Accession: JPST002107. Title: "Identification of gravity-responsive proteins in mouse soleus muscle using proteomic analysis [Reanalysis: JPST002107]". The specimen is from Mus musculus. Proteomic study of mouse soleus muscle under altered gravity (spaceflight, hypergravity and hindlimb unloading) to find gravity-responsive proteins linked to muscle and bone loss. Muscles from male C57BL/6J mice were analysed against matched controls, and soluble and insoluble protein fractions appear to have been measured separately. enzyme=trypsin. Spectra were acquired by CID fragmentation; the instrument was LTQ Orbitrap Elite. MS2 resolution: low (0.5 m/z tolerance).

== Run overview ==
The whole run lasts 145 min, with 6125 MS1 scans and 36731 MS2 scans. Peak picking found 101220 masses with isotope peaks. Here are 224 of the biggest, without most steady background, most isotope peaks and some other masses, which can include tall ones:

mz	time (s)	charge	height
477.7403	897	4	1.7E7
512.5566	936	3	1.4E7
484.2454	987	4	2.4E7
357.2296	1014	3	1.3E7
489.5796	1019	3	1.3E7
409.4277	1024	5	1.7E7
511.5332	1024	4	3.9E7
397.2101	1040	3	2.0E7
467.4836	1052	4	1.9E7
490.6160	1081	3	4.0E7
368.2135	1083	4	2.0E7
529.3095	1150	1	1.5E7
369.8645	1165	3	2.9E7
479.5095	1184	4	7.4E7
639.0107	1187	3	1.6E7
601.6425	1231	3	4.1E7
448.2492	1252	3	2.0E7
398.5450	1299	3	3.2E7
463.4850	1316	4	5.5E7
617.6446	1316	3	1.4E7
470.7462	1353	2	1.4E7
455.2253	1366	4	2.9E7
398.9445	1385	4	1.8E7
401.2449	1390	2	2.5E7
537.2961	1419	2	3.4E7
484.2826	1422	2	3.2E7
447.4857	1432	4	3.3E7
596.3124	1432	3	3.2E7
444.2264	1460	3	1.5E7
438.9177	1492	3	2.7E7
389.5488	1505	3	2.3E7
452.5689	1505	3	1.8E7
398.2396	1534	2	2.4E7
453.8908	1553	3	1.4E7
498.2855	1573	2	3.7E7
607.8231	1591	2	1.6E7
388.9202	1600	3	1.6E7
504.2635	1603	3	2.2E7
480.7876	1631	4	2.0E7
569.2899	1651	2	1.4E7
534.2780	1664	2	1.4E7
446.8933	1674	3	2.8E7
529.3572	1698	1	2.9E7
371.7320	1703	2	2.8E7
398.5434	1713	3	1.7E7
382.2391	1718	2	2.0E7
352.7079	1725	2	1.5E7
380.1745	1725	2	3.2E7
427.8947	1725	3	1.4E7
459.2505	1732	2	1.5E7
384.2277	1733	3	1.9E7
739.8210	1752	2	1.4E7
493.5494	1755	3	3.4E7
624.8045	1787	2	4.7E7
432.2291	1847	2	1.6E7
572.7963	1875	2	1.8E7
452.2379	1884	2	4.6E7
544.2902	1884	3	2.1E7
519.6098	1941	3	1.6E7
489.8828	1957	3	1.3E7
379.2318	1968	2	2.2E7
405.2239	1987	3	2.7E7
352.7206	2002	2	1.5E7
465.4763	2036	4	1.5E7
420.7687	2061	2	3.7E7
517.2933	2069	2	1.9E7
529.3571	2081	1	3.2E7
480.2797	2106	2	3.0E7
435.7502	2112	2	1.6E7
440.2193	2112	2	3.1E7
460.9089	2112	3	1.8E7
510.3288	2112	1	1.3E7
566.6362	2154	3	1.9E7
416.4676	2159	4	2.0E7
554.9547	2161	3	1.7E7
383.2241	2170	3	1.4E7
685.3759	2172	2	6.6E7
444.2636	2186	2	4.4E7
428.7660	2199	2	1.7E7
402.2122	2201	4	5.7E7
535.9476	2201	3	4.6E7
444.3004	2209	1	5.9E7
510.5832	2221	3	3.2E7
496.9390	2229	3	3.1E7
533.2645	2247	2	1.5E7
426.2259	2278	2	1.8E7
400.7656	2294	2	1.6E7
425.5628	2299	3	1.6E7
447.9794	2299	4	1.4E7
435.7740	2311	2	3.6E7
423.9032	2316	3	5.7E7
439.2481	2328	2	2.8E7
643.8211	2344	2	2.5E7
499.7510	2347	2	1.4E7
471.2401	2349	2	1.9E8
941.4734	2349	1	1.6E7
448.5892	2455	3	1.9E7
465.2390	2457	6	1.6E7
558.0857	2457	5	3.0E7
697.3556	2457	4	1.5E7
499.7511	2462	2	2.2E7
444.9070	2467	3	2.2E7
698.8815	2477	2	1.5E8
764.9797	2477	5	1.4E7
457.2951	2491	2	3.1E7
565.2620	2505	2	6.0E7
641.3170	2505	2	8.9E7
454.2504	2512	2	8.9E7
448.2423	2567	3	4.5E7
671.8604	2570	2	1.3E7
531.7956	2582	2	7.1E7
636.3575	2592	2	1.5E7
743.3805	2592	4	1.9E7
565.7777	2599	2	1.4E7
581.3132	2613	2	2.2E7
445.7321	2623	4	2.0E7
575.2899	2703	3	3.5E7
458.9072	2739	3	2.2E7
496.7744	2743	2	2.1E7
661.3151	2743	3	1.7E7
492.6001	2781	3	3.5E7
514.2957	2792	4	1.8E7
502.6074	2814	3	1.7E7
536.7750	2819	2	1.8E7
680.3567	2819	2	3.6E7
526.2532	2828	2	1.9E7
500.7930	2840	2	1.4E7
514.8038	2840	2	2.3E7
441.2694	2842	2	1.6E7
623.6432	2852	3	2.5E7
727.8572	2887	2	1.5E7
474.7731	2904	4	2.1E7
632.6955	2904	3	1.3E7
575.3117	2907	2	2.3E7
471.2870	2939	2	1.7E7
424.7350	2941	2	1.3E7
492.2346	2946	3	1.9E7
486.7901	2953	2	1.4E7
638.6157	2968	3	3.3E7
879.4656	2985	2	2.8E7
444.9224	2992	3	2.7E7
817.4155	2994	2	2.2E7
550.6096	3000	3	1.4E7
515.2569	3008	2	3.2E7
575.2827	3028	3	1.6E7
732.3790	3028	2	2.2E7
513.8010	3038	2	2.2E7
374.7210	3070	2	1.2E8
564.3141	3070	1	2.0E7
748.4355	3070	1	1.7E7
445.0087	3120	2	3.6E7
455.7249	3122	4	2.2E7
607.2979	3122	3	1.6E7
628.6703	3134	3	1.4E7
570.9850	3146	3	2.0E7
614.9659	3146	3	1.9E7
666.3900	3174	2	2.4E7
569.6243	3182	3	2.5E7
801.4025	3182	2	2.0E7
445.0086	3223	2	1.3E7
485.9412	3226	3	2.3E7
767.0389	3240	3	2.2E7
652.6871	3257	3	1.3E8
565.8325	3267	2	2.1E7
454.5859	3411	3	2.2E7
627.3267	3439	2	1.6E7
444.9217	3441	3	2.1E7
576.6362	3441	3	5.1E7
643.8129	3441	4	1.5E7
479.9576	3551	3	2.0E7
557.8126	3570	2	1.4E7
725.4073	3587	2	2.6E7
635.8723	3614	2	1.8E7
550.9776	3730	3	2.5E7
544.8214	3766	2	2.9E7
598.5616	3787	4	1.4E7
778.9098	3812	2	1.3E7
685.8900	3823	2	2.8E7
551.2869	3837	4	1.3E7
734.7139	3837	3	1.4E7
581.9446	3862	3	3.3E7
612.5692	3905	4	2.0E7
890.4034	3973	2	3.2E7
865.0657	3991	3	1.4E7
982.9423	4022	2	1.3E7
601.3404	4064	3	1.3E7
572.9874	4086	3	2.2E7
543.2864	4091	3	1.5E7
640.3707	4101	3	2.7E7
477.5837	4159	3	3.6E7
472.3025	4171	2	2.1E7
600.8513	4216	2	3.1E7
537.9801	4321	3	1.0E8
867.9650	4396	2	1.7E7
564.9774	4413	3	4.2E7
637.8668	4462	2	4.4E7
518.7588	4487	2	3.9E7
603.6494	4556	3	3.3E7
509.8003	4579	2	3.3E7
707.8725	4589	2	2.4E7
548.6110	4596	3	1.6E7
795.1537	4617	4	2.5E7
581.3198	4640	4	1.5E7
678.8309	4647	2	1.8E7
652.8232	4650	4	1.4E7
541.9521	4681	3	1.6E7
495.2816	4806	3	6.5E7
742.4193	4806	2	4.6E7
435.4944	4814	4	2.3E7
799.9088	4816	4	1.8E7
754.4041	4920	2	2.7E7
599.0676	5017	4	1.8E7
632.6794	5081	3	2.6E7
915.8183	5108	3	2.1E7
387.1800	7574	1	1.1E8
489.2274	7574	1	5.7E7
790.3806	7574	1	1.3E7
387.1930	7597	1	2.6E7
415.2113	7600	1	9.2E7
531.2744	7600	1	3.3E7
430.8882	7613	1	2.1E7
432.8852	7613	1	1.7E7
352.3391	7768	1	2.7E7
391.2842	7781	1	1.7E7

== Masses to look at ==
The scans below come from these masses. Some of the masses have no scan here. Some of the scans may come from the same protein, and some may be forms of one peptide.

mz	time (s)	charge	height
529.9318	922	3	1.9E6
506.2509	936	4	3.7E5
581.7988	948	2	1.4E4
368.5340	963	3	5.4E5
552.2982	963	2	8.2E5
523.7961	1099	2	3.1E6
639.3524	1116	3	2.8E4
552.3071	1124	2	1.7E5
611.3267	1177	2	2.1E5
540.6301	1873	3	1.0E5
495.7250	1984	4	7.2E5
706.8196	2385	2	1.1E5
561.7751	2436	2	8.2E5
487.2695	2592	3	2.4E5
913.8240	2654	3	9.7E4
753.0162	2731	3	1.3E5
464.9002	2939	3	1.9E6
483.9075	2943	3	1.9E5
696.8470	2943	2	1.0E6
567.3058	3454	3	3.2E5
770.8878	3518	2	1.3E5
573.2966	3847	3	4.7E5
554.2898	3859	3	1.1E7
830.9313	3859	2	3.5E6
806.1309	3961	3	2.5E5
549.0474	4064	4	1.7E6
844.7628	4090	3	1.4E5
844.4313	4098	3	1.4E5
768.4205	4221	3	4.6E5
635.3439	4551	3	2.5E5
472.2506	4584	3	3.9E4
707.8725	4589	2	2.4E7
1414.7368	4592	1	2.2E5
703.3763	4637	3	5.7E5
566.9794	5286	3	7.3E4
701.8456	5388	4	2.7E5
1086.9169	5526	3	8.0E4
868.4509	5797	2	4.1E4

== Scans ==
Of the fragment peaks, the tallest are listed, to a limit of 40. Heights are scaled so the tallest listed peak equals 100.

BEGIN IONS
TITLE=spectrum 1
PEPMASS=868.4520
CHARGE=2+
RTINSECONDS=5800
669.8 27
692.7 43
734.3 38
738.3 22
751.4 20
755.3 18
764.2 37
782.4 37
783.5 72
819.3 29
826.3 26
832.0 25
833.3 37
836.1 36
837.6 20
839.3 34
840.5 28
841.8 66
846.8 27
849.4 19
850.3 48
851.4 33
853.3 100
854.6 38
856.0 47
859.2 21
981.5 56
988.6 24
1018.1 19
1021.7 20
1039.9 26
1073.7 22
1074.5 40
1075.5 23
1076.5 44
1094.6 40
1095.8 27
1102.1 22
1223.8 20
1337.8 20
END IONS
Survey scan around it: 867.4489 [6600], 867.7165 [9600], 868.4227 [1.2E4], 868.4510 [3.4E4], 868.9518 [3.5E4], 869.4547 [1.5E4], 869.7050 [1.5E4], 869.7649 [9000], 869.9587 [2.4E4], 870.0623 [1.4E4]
Assigned peaks: [(853.3, "y7+"), (783.5, "y13++"), (981.5, "y8+"), (1094.6, "y9+"), (782.4, "y6+"), (1095.8, "y9+ M+1"), (738.3, "b7-NH3+"), (1337.8, "y11+"), (1223.8, "y10+"), (755.3, "b7+")]
Likeliest peptide: GLVENELKAMEEFVK (firm, 99%)
From: LIM and cysteine-rich domains protein 1 (Lmcd1, Q8VEE1)

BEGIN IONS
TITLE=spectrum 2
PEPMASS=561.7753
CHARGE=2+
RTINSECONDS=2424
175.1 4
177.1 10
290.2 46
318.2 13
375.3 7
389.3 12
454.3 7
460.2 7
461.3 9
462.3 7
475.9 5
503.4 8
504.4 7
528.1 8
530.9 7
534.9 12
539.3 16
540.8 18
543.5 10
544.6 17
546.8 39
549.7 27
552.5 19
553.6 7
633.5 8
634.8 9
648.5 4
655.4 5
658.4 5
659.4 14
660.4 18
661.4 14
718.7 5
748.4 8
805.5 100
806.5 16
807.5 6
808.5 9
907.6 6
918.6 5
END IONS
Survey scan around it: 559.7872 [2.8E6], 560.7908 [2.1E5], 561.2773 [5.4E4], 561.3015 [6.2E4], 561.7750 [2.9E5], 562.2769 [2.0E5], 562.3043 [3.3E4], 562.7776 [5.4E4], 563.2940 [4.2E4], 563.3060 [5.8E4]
Assigned peaks: [(805.5, "y7+"), (290.2, "a2+"), (806.5, "y7+ M+1"), (318.2, "b2+"), (177.1, "a1+"), (748.4, "y6+ or b6+"), (633.5, "y5+"), (918.6, "y8+"), (175.1, "y1+")]
Likeliest peptide: [+57.0215]-FLGDEETVR (good, 85%)
From: Phosphoglycerate mutase 2 (Pgam2, O70250) (or a close relative)

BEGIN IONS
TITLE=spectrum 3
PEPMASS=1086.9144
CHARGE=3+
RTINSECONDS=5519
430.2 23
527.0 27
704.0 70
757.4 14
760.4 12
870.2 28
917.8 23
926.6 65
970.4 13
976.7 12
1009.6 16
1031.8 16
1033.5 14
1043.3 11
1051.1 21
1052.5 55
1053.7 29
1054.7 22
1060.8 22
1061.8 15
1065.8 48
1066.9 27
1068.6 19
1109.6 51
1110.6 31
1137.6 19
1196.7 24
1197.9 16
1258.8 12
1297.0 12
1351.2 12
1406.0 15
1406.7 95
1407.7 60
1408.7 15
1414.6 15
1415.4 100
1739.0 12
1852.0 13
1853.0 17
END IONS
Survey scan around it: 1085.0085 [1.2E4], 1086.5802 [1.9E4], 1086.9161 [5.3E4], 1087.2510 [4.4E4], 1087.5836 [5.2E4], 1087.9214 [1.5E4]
Assigned peaks: [(1406.7, "y15+"), (704.0, "y15++"), (926.6, "b18++"), (1407.7, "y15+ M+1"), (1052.5, "y11+"), (1109.6, "y12+"), (1110.6, "y12+ M+1"), (1053.7, "y11+ M+1"), (870.2, "b17++"), (527.0, "y11++"), (1196.7, "y13+"), (430.2, "y4+"), (1060.8, "y22++"), (1137.6, "b11+"), (1853.0, "b18+ M+1"), (1031.8, "b20++"), (1414.6, "b29++"), (757.4, "y8+"), (1852.0, "b18+"), (760.4, "y16++"), (1351.2, "b28++"), (1739.0, "b17+")]
Likeliest peptide: VRGPDAAPFLLGLSTNELPLSGPPTGAAQPSAR at M+1 (fair, 75%) / VRGPDAAPFLLGLSTN[+0.9840]ELPLSGPPTGAAQPSAR (speculative, 15%)
From: Iron-sulfur cluster assembly factor IBA57, mitochondrial (Iba57, Q8CAK1)

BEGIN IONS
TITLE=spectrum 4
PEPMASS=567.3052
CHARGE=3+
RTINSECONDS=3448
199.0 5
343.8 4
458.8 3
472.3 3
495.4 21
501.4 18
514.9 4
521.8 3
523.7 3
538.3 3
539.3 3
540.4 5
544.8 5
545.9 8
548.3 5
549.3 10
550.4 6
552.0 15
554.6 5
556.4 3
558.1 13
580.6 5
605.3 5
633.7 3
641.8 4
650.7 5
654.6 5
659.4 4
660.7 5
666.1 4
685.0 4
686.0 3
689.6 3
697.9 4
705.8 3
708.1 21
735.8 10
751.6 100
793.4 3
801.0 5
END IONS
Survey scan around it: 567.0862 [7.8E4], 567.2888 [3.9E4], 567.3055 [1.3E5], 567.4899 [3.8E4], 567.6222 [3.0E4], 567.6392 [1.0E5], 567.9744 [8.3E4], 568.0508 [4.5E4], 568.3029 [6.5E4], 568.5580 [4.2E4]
Assigned peaks: [(751.6, "y13++"), (495.4, "y13-H2O+++"), (708.1, "y12++"), (501.4, "y13+++"), (199.0, "b2+"), (801.0, "y14++"), (659.4, "y11++")]
Likeliest peptide: VVSPWNSEDAK[+57.0215]GLIK (speculative, 20%) / VVSPWNSE[+57.0215]DAKGLIK (speculative, 10%)
From: Pyruvate dehydrogenase E1 component subunit beta, mitochondrial (Pdhb, Q9D051), if the peptide is right

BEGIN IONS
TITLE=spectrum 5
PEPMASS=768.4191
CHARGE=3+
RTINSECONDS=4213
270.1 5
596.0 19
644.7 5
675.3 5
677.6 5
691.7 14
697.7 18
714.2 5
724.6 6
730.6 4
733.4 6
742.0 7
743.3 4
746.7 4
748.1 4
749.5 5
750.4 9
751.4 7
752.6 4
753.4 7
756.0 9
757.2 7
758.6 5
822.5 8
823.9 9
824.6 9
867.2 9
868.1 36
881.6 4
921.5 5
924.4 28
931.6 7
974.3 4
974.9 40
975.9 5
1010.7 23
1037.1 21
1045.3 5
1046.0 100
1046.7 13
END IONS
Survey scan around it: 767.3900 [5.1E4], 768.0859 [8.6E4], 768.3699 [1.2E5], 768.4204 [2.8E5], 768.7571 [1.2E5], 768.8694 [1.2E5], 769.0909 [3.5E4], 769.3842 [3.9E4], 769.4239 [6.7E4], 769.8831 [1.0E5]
Assigned peaks: [(1046.0, "y18++"), (974.9, "y16++"), (868.1, "y14++"), (924.4, "y15++"), (1010.7, "y17++"), (1037.1, "y18-H2O++"), (697.7, "y18+++"), (824.6, "y13++"), (753.4, "b8-H2O+")]
Likeliest peptide: IVAATLSDPELFK[+58.0055]EWKGNVK (speculative, 20%) / IVAATLSDPELFKEWK[+58.0055]GNVK (speculative, 15%)
From: Aspartate aminotransferase, cytoplasmic (Got1, P05201), if the peptide is right

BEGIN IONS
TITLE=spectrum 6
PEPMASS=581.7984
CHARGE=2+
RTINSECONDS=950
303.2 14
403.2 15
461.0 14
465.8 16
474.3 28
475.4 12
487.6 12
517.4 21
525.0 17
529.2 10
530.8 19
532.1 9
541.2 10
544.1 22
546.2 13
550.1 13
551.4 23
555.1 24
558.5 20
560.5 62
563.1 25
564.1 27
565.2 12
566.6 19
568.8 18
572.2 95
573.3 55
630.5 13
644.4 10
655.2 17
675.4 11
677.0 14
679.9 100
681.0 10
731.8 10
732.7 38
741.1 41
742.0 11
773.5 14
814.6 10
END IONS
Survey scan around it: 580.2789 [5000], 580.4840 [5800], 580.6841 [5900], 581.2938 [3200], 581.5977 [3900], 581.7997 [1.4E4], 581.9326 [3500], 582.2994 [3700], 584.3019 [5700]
Assigned peaks: [(474.3, "y5+"), (403.2, "y4+"), (773.5, "y8+"), (475.4, "y5+ M+1"), (644.4, "y7+")]
Likeliest peptide: K[+43.0058]AM[+15.9949]EAVAAQGK (fair, 65%) / [+43.0058]-KAM[+15.9949]EAVAAQGK (speculative, 25%)
From: Phosphoglycerate mutase 2 (Pgam2, O70250) (or a close relative)

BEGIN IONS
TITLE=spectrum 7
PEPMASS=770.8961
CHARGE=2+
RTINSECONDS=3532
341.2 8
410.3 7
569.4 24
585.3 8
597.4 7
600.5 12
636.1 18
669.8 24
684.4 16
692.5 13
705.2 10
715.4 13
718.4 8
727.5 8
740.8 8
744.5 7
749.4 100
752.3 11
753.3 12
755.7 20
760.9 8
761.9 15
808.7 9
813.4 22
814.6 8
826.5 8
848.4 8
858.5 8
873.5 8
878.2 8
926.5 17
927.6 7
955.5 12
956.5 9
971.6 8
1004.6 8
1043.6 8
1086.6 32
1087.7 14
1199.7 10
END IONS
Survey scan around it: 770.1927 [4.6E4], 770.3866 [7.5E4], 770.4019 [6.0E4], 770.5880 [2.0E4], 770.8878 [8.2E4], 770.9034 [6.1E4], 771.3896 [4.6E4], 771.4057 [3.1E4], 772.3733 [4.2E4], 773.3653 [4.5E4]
Assigned peaks: [(1086.6, "y9+"), (569.4, "y5+"), (813.4, "y7+"), (636.1, "y11++"), (926.5, "y8+"), (684.4, "y6+"), (1087.7, "y9+ M+1"), (692.5, "y12++"), (600.5, "y10++"), (1199.7, "y10+"), (814.6, "y7+ M+1"), (727.5, "b7+"), (971.6, "b9+"), (341.2, "b4+"), (597.4, "b6-NH3+"), (927.6, "y8+ M+1")]
Likeliest peptide: GVIALC[+57.0215]IEDGSIHR at M+1 (good, 90%)
From: Succinate dehydrogenase [ubiquinone] flavoprotein subunit, mitochondrial (Sdha, Q8K2B3)

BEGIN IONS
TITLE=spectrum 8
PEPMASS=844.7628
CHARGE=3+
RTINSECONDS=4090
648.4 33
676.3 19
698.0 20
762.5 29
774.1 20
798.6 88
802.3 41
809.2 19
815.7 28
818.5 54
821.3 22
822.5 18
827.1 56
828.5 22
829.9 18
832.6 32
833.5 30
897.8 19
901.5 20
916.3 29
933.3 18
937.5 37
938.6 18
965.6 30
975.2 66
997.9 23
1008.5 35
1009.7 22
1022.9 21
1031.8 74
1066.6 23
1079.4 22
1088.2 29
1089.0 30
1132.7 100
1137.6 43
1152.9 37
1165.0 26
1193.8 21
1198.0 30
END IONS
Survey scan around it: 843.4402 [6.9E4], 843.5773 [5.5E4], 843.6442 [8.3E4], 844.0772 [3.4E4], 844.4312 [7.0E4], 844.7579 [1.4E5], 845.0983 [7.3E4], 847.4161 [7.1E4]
Assigned peaks: [(1031.8, "y18++"), (975.2, "y17++"), (1137.6, "y10+"), (937.5, "y8+"), (1152.9, "y20++"), (1008.5, "y9+"), (648.4, "b12++"), (1088.2, "y19++"), (762.5, "b14++"), (997.9, "b19++"), (1009.7, "y9+ M+1"), (1079.4, "b20++ or y19-H2O++"), (901.5, "y16++"), (698.0, "b13++"), (809.2, "y14++"), (676.3, "y12++"), (897.8, "b17++"), (938.6, "y8+ M+1"), (933.3, "b18++")]
Likeliest peptide: GAVEIIFKGHQDVEAAQAEYVEK at M+1 (fair, 75%) / GAVEIIFKGHQ[+0.9840]DVEAAQAEYVEK (speculative, 10%)
From: Propionyl-CoA carboxylase beta chain, mitochondrial (Pccb, Q99MN9)

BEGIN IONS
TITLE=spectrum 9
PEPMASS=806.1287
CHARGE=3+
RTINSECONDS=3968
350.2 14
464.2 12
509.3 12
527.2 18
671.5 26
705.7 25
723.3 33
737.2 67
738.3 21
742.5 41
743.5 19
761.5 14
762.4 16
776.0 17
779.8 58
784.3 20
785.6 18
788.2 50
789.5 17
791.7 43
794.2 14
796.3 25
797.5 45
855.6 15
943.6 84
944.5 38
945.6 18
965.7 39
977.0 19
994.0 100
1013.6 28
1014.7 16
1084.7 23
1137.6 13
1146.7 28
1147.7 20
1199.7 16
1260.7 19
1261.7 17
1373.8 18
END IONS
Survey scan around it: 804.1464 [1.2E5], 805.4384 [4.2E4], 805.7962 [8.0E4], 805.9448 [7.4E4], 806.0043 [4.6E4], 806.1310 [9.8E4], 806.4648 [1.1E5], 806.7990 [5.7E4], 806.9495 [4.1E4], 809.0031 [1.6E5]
Assigned peaks: [(994.0, "y19++"), (943.6, "y8+"), (737.2, "b15++"), (944.5, "y8+ M+1"), (705.7, "y20+++"), (796.3, "y15++"), (1260.7, "b13-H2O+"), (785.6, "b16++"), (1261.7, "b13-H2O+ M+1"), (762.4, "y22+++"), (1137.6, "y10+")]
Likeliest peptide: MGLKGPLKTPIAAGHPSMNLLLR at M+1 (speculative, 20%) / MGLKGPLKTPIAAGHPSMN[+0.9840]LLLR (speculative, 20%)
From: Isocitrate dehydrogenase [NAD] subunit alpha, mitochondrial (Idh3a, Q9D6R2), if the peptide is right

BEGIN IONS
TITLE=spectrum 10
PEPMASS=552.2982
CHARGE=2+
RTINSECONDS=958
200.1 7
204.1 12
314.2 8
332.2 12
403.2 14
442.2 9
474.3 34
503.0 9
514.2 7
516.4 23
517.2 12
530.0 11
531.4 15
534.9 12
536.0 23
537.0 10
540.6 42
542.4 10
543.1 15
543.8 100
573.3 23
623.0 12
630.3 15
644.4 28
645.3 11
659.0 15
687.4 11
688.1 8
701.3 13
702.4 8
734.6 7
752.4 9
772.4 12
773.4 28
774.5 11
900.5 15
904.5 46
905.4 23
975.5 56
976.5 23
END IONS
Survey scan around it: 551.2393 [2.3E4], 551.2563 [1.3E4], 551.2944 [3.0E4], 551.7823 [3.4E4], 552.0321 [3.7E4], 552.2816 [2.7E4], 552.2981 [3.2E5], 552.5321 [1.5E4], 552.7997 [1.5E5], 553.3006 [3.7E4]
Assigned peaks: [(975.5, "y10+"), (904.5, "y9+"), (474.3, "y5+"), (644.4, "y7+"), (773.4, "y8+"), (905.4, "y9+ M+1"), (573.3, "y6+"), (976.5, "y10+ M+1"), (531.4, "b5+"), (630.3, "b6+"), (900.5, "b9+"), (403.2, "y4+"), (701.3, "b7+"), (772.4, "b8+"), (332.2, "y3+"), (204.1, "y2+"), (774.5, "y8+ M+1"), (645.3, "y7+ M+1"), (442.2, "b4-H2O+"), (702.4, "b7+ M+1"), (200.1, "b2+"), (514.2, "b5-NH3+")]
Likeliest peptide: KAMEAVAAQGK (firm, 99%)
From: Phosphoglycerate mutase 2 (Pgam2, O70250) (or a close relative)

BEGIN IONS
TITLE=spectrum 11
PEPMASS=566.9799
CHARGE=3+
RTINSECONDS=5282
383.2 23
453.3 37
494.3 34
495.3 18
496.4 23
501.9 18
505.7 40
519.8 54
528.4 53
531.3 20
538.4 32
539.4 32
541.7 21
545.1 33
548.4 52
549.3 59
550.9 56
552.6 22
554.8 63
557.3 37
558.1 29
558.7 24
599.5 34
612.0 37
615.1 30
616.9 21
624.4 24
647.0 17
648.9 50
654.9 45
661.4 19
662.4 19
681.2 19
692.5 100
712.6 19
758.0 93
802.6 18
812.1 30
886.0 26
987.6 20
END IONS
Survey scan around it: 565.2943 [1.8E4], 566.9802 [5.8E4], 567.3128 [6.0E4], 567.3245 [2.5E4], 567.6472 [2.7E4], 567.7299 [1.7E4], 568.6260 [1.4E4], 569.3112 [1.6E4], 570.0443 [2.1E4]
Assigned peaks: [(758.0, "y12++"), (550.9, "b9++"), (528.4, "y4+"), (494.3, "b8++"), (599.5, "y5+"), (541.7, "b9-H2O++"), (987.6, "b8+"), (712.6, "y6+")]
Likeliest peptide: ALPFWNEEIAPK[+43.0058]IK (speculative, 35%)
From: Phosphoglycerate mutase 2 (Pgam2, O70250), if the peptide is right

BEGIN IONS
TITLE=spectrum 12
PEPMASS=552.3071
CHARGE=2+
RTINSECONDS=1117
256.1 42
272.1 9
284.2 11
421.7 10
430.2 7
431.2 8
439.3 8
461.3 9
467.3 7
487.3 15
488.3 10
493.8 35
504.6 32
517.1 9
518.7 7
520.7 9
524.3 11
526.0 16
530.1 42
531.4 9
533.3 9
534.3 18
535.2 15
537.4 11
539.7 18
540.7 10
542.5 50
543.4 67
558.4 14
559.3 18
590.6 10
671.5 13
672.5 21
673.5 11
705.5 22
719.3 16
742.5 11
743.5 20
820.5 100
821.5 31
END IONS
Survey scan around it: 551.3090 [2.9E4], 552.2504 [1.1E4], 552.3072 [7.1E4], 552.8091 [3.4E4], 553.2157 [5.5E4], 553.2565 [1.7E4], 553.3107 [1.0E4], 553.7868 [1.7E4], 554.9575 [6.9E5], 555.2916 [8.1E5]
Assigned peaks: [(820.5, "y7+"), (543.4, "precursor-H2O++"), (256.1, "a2+"), (821.5, "y7+ M+1"), (719.3, "y6+"), (284.2, "b2+"), (461.3, "y4+"), (467.3, "y8++")]
Likeliest peptide: [+57.0215]-LITEEASKR (fair, 75%)
From: Isocitrate dehydrogenase [NAD] subunit alpha, mitochondrial (Idh3a, Q9D6R2), if the peptide is right

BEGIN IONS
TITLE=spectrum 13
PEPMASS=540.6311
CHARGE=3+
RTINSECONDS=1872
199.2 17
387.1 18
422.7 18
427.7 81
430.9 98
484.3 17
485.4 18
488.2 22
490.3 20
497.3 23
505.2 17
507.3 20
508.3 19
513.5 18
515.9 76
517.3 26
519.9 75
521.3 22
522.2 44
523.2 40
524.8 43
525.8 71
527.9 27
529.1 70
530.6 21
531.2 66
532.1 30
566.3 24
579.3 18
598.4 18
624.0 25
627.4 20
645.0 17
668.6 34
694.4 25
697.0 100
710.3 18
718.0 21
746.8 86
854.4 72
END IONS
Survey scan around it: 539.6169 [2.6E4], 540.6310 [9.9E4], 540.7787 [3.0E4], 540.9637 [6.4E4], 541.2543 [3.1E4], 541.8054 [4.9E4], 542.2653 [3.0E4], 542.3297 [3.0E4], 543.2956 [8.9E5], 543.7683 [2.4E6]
Assigned peaks: none
Likeliest peptide: none found

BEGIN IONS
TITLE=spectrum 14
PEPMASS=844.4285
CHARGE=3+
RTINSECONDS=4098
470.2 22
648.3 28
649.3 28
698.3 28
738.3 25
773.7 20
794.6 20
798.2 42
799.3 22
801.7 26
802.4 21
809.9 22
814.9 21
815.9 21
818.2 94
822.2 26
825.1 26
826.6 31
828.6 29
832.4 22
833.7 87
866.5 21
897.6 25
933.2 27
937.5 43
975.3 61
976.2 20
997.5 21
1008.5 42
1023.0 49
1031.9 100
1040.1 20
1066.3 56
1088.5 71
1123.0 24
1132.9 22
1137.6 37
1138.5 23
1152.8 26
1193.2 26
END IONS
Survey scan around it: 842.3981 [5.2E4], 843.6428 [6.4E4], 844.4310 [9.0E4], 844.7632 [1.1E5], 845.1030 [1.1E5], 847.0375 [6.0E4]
Assigned peaks: [(1031.9, "y18++"), (833.7, "b16++"), (1088.5, "y19++"), (975.3, "y17++"), (937.5, "y8+"), (1008.5, "y9+"), (798.2, "b15++"), (1137.6, "y10+"), (828.6, "y15-H2O++"), (648.3, "b12++"), (698.3, "b13++"), (933.2, "b18++"), (1193.2, "b22++ or y21-H2O++"), (1152.8, "y20++"), (897.6, "b17++ or b9-H2O+"), (738.3, "y6+"), (1138.5, "y10+ M+1"), (470.2, "b5+"), (866.5, "y7+"), (997.5, "b19++")]
Likeliest peptide: GAVEIIFKGHQDVEAAQAEYVEK (firm, 99%)
From: Propionyl-CoA carboxylase beta chain, mitochondrial (Pccb, Q99MN9)

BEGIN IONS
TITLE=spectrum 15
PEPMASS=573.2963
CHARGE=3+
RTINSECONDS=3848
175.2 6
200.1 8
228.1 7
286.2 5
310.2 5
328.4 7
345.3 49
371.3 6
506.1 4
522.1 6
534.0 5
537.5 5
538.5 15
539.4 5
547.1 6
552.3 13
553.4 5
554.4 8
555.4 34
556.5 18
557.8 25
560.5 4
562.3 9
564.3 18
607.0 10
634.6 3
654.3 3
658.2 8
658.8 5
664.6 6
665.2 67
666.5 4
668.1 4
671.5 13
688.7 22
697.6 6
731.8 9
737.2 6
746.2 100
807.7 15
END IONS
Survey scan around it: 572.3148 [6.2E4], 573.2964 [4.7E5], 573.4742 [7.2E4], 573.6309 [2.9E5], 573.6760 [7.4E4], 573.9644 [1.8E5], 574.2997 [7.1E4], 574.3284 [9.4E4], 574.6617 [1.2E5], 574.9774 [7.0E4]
Assigned peaks: [(746.2, "y13++"), (688.7, "y12++"), (607.0, "y11++"), (658.2, "b6-H2O+"), (200.1, "a2+"), (228.1, "b2+"), (522.1, "y9++"), (371.3, "y6++"), (506.1, "b4+")]
Likeliest peptide: NLDYVATSIH[+57.0215]EAVTK (speculative, 25%) / NLDYVATSIHE[+57.0215]AVTK (speculative, 10%)
From: Aspartate aminotransferase, cytoplasmic (Got1, P05201), if the peptide is right

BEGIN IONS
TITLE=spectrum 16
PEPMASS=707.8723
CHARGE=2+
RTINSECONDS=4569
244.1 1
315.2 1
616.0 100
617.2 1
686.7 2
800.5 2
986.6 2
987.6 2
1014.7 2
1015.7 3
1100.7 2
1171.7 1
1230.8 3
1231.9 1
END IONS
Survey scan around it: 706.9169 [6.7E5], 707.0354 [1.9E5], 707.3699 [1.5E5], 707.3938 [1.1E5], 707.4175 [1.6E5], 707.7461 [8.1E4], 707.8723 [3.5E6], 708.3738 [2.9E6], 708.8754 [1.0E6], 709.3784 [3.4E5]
Assigned peaks: [(616.0, "y10++"), (1230.8, "y10+"), (986.6, "y8+"), (1100.7, "b9+"), (315.2, "y3+"), (1231.9, "y10+ M+1"), (1171.7, "b10+")]
Likeliest peptide: ALPFWNEEIAPK (firm, 99%)
From: Phosphoglycerate mutase 2 (Pgam2, O70250)

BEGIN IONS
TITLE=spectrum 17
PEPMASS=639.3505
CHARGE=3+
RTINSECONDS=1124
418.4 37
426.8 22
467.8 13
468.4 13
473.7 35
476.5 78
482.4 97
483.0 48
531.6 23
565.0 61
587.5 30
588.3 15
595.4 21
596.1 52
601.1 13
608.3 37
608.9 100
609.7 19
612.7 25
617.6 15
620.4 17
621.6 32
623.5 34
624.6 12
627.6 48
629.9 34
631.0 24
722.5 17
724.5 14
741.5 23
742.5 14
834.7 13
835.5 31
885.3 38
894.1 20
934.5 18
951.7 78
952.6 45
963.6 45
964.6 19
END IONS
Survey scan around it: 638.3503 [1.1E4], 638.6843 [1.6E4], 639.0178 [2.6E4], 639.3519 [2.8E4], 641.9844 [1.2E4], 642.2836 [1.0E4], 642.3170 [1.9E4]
Assigned peaks: none
Likeliest peptide: none found

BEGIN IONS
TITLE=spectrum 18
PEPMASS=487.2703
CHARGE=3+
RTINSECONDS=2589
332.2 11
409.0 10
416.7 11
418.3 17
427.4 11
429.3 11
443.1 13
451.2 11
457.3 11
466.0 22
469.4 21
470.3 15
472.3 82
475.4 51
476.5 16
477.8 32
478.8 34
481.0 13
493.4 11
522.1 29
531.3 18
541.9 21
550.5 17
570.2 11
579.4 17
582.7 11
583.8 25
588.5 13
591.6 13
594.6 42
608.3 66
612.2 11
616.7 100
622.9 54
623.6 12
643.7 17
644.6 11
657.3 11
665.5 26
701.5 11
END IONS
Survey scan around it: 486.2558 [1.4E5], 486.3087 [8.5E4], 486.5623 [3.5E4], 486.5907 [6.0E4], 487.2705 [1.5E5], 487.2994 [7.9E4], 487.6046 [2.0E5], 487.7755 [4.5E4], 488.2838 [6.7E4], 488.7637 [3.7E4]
Assigned peaks: [(622.9, "y10++"), (475.4, "y3+"), (522.1, "y8++"), (579.4, "y9++"), (418.3, "b4+"), (643.7, "b11++"), (476.5, "y3+ M+1"), (588.5, "y4+"), (493.4, "b9++"), (701.5, "y5+")]
Likeliest peptide: SKSDPIMLLK[+57.0215]DR (tentative, 45%) / SKSDPIMLLKD[+57.0215]R (speculative, 15%) / SKSDPIM[+57.0215]LLKDR (speculative, 5%)
From: Pyruvate dehydrogenase E1 component subunit alpha, somatic form, mitochondrial (Pdha1, P35486), if the peptide is right

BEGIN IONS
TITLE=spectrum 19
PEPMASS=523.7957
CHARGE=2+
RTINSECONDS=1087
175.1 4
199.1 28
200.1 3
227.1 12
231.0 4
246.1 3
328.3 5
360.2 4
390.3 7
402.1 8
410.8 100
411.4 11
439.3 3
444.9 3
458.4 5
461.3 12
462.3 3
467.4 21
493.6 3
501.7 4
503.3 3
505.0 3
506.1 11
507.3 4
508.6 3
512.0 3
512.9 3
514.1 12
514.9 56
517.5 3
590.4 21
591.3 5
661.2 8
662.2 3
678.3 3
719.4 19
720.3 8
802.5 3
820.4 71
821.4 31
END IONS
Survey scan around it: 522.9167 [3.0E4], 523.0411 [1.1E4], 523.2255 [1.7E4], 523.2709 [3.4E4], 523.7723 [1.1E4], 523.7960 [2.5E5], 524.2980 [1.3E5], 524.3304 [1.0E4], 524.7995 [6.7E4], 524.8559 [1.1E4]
Assigned peaks: [(410.8, "y7++"), (820.4, "y7+"), (514.9, "precursor-H2O++"), (821.4, "y7+ M+1"), (199.1, "a2+"), (467.4, "y8++"), (590.4, "y5+"), (719.4, "y6+"), (461.3, "y4+"), (227.1, "b2+"), (720.3, "y6+ M+1"), (390.3, "y3+"), (591.3, "y5+ M+1"), (328.3, "b3+"), (175.1, "y1+"), (360.2, "y6++"), (462.3, "y4+ M+1"), (439.3, "b4-H2O+")]
Likeliest peptide: LITEEASKR (firm, 99%)
From: Isocitrate dehydrogenase [NAD] subunit alpha, mitochondrial (Idh3a, Q9D6R2)

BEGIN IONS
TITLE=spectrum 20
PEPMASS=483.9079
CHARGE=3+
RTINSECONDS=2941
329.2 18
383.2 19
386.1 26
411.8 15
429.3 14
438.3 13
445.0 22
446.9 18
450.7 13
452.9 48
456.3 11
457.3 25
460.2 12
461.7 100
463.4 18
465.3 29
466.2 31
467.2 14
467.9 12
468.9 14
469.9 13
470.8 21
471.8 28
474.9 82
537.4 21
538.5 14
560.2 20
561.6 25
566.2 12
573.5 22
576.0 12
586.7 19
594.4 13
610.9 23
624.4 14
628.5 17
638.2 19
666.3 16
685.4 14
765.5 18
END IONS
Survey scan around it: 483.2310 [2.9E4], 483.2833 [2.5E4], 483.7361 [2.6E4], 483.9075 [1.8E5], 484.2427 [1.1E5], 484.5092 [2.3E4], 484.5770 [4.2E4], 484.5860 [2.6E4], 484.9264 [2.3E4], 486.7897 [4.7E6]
Assigned peaks: [(457.3, "b8++"), (610.9, "y10++"), (537.4, "y4+ or b9++"), (383.2, "y6++"), (765.5, "y6+"), (666.3, "y5+"), (685.4, "b6+"), (456.3, "b4-NH3+")]
Likeliest peptide: [+57.0215]-DGDKLVVEC[+57.0215]VMK (speculative, 25%) / D[+57.0215]GDKLVVEC[+57.0215]VMK (speculative, 5%) / DGDK[+57.0215]LVVEC[+57.0215]VMK (speculative, 5%)
From: Fatty acid-binding protein, adipocyte (Fabp4, P04117), if the peptide is right

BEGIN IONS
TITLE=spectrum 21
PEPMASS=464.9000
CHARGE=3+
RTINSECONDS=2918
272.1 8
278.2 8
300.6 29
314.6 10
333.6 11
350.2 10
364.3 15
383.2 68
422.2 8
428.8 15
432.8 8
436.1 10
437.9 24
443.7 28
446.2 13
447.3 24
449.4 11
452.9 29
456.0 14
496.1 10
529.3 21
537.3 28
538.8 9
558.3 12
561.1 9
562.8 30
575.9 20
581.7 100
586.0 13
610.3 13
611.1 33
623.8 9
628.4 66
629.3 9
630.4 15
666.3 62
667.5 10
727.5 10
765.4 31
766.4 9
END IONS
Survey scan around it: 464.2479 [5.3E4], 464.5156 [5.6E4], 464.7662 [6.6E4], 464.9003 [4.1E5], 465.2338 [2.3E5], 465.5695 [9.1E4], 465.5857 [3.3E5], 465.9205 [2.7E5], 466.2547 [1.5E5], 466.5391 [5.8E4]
Assigned peaks: [(383.2, "y6++"), (628.4, "b6+"), (666.3, "y5+"), (611.1, "y10++"), (765.4, "y6+"), (537.3, "y4+"), (529.3, "b5+"), (428.8, "b8++"), (364.3, "b7++"), (558.3, "b10++"), (667.5, "y5+ M+1"), (727.5, "b7+"), (629.3, "b6+ M+1"), (623.8, "b11++"), (766.4, "y6+ M+1"), (432.8, "y7++"), (278.2, "y2+")]
Likeliest peptide: DGDKLVVEC[+57.0215]VMK (firm, 99%)
From: Fatty acid-binding protein, adipocyte (Fabp4, P04117)

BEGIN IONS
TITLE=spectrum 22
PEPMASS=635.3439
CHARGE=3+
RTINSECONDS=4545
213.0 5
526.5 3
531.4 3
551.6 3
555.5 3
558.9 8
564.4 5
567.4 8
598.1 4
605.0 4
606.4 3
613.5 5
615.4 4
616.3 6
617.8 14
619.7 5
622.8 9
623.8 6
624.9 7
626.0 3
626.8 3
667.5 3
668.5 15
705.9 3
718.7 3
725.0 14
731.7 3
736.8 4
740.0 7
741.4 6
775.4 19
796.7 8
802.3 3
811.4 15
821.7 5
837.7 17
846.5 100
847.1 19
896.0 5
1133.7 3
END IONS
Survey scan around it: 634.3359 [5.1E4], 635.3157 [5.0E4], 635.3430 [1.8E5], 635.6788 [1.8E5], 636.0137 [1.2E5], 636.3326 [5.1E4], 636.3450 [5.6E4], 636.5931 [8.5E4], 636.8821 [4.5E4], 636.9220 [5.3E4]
Assigned peaks: [(846.5, "y14++"), (775.4, "y12++"), (837.7, "y14-H2O++"), (668.5, "y10++"), (811.4, "y13++"), (725.0, "y11++"), (567.4, "y8++"), (624.9, "y9++"), (896.0, "y15++"), (213.0, "b2+"), (1133.7, "y8+")]
Likeliest peptide: IVAATLSDPELFK[+57.0215]EWK (speculative, 35%) / IVAATLSDPELFKE[+57.0215]WK (speculative, 15%) / IVAATLSDPE[+57.0215]LFKEWK (speculative, 15%)
From: Aspartate aminotransferase, cytoplasmic (Got1, P05201), if the peptide is right

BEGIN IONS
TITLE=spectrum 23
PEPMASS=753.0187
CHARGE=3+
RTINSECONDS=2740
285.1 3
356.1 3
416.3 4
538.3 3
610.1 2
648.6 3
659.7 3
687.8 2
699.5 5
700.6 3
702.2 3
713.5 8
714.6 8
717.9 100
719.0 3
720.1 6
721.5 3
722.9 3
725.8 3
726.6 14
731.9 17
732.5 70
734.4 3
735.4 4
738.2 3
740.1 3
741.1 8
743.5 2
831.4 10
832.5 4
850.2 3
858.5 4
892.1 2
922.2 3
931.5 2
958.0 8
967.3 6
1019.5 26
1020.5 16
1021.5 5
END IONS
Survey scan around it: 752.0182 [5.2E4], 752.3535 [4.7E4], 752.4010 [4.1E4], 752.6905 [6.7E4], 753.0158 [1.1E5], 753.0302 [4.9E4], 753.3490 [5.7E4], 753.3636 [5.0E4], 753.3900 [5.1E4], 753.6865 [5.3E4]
Assigned peaks: [(831.4, "y7+"), (714.6, "y22+++"), (958.0, "y20++"), (832.5, "y7+ M+1"), (416.3, "y7++"), (734.4, "y6+"), (892.1, "b20++")]
Likeliest peptide: DKVPSAGGGIGDGGQ[+0.9840]EPTTGNWR (speculative, 25%) / DKVPSAGGGIGDGGQEPTTGN[+0.9840]WR (speculative, 20%)
From: a variant or close relative of Dynamin-1-like protein (Dnm1l, Q8K1M6), if the peptide is right

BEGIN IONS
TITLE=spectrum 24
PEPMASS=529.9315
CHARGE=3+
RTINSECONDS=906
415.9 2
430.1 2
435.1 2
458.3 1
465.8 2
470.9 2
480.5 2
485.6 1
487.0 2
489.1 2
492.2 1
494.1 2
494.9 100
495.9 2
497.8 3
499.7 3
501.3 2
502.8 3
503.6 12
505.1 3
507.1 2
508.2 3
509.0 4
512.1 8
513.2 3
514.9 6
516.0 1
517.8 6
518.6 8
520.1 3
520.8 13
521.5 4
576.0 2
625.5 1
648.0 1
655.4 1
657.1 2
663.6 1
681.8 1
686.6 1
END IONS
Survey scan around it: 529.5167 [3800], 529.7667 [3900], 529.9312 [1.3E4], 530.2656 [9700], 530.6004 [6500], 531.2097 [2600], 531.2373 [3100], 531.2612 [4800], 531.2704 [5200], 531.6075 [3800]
Assigned peaks: none
Likeliest peptide: not identified

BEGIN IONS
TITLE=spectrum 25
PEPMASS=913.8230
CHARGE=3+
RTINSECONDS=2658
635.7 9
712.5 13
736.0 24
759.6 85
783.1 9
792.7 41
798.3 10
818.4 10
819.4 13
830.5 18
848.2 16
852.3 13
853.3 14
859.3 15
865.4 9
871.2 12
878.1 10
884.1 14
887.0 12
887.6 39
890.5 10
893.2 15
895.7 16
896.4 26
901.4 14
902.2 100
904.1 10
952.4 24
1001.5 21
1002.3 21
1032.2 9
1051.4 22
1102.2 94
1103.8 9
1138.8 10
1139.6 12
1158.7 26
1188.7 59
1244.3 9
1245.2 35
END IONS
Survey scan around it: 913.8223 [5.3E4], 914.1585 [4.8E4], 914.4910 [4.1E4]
Assigned peaks: [(952.4, "y18++"), (1051.4, "y20++"), (1001.5, "y19++"), (848.2, "y16++"), (901.4, "y9+"), (819.4, "b8-NH3+"), (890.5, "b9-NH3+"), (818.4, "b8-H2O+ or y23+++"), (798.3, "b23+++"), (1244.3, "b24-H2O++")]
Likeliest peptide: QGTHITVVAHSRPVGHC[+57.0215]LEAAAVLSK at M+1 (speculative, 30%) / QGTHITVVAHSR[+0.9840]PVGHC[+57.0215]LEAAAVLSK (speculative, 10%)
From: Pyruvate dehydrogenase E1 component subunit beta, mitochondrial (Pdhb, Q9D051), if the peptide is right

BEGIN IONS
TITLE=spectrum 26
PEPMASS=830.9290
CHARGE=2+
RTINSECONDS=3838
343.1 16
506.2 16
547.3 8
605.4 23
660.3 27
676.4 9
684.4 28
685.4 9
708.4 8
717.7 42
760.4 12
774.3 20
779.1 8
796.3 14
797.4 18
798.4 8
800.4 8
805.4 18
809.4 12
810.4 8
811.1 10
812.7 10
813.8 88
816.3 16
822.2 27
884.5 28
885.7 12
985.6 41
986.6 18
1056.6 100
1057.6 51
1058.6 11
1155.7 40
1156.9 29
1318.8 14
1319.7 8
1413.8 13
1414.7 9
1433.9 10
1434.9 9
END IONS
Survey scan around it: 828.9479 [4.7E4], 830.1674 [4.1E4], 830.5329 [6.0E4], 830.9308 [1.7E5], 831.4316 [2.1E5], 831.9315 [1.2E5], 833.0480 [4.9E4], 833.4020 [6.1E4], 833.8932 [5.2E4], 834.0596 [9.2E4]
Assigned peaks: [(1056.6, "y10+"), (1057.6, "y10+ M+1"), (717.7, "y13++"), (985.6, "y9+"), (1155.7, "y11+"), (1156.9, "y11+ M+1"), (684.4, "y6+"), (884.5, "y8+"), (822.2, "precursor-H2O++"), (605.4, "b5+"), (986.6, "y9+ M+1"), (797.4, "y7+"), (506.2, "b4+"), (343.1, "b3+"), (1318.8, "y12+"), (1413.8, "b13+"), (760.4, "b7-NH3+"), (1433.9, "y13+"), (685.4, "y6+ M+1"), (676.4, "b6+"), (1434.9, "y13+ M+1"), (1414.7, "b13+ M+1"), (547.3, "y5+"), (1319.7, "y12+ M+1"), (798.4, "y7+ M+1"), (708.4, "y13-H2O++")]
Likeliest peptide: NLDYVATSIHEAVTK (firm, 99%)
From: Aspartate aminotransferase, cytoplasmic (Got1, P05201)

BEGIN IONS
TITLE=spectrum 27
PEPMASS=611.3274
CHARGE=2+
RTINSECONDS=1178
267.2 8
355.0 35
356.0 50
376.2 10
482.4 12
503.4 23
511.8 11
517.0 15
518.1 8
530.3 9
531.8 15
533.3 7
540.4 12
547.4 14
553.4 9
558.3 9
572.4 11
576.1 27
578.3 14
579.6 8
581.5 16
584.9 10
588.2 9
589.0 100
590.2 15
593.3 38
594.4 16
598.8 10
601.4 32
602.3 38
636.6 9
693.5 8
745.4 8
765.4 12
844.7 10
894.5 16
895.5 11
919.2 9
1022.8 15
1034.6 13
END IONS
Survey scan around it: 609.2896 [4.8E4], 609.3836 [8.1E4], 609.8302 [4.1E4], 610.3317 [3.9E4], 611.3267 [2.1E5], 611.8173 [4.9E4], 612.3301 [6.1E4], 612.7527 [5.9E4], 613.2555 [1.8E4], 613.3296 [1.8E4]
Assigned peaks: none
Likeliest peptide: not identified

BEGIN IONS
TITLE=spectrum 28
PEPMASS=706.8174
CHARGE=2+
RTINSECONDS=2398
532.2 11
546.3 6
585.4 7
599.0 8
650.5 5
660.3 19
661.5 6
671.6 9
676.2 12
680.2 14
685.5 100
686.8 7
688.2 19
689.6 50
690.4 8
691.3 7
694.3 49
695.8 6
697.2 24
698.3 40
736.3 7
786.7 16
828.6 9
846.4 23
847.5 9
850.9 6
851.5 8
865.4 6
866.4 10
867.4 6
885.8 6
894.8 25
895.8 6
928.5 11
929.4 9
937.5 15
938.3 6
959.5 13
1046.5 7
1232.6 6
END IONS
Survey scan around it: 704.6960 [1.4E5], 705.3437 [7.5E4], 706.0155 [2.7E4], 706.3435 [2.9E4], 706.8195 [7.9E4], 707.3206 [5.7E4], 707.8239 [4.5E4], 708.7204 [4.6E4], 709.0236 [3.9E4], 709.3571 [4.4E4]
Assigned peaks: [(846.4, "y6+"), (660.3, "y5+"), (959.5, "y7+"), (847.5, "y6+ M+1"), (1046.5, "y8+"), (736.3, "b6-NH3+"), (1232.6, "y10+"), (661.5, "y5+ M+1"), (546.3, "y4+")]
Likeliest peptide: [+43.0058]-HGESLWNQENR (good, 85%)
From: Phosphoglycerate mutase 2 (Pgam2, O70250)

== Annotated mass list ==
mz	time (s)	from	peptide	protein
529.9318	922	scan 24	unknown	-
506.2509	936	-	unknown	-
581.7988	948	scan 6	K[+43.0058]AM[+15.9949]EAVAAQGK (site uncertain)	Pgam2 (or a close relative)
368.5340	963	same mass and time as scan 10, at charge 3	KAMEAVAAQGK	Pgam2 (or a close relative)
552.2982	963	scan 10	KAMEAVAAQGK	Pgam2 (or a close relative)
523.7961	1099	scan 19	LITEEASKR	Idh3a
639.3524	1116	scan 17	unknown	-
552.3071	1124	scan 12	[+57.0215]-LITEEASKR (uncertain)	Idh3a, if the peptide is right
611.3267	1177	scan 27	unknown	-
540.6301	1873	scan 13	unknown	-
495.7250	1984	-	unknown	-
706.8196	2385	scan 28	[+43.0058]-HGESLWNQENR	Pgam2
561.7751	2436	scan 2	[+57.0215]-FLGDEETVR	Pgam2 (or a close relative)
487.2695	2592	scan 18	SKSDPIMLLK[+57.0215]DR (only a guess)	Pdha1, if the peptide is right
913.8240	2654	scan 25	QGTHITVVAHSRPVGHC[+57.0215]LEAAAVLSK at M+1 (only a guess)	Pdhb, if the peptide is right
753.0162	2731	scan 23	DKVPSAGGGIGDGGQ[+0.9840]EPTTGNWR (only a guess)	a variant or close relative of Dnm1l, if the peptide is right
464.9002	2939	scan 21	DGDKLVVEC[+57.0215]VMK	Fabp4
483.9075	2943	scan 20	[+57.0215]-DGDKLVVEC[+57.0215]VMK (only a guess)	Fabp4, if the peptide is right
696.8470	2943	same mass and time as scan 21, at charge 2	DGDKLVVEC[+57.0215]VMK	Fabp4
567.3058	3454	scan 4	VVSPWNSEDAK[+57.0215]GLIK (only a guess)	Pdhb, if the peptide is right
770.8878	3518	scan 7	GVIALC[+57.0215]IEDGSIHR at M+1	Sdha
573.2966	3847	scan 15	NLDYVATSIH[+57.0215]EAVTK (only a guess)	Got1, if the peptide is right
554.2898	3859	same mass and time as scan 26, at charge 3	NLDYVATSIHEAVTK	Got1
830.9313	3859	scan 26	NLDYVATSIHEAVTK	Got1
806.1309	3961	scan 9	MGLKGPLKTPIAAGHPSMNLLLR at M+1 (only a guess)	Idh3a, if the peptide is right
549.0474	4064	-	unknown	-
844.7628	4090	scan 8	GAVEIIFKGHQDVEAAQAEYVEK at M+1 (uncertain)	Pccb
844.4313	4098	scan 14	GAVEIIFKGHQDVEAAQAEYVEK	Pccb
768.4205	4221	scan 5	IVAATLSDPELFK[+58.0055]EWKGNVK (only a guess)	Got1, if the peptide is right
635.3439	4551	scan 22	IVAATLSDPELFK[+57.0215]EWK (only a guess)	Got1, if the peptide is right
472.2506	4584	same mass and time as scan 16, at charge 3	ALPFWNEEIAPK	Pgam2
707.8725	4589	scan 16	ALPFWNEEIAPK	Pgam2
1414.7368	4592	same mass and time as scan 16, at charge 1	ALPFWNEEIAPK	Pgam2
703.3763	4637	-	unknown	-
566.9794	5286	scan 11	ALPFWNEEIAPK[+43.0058]IK (only a guess)	Pgam2, if the peptide is right
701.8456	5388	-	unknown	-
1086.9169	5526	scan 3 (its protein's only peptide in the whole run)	VRGPDAAPFLLGLSTNELPLSGPPTGAAQPSAR at M+1 (uncertain)	Iba57 (rests on one peptide)
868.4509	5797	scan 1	GLVENELKAMEEFVK	Lmcd1

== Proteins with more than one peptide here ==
- Scans 2, 6, 10, 16 and 28: 4 peptides of Phosphoglycerate mutase 2 (Pgam2, O70250). These scans cover residues 11-21, 163-174 and 232-251 of its 253 residues. 2 of the peptides could also come from a close relative. Scan 11 may belong here too.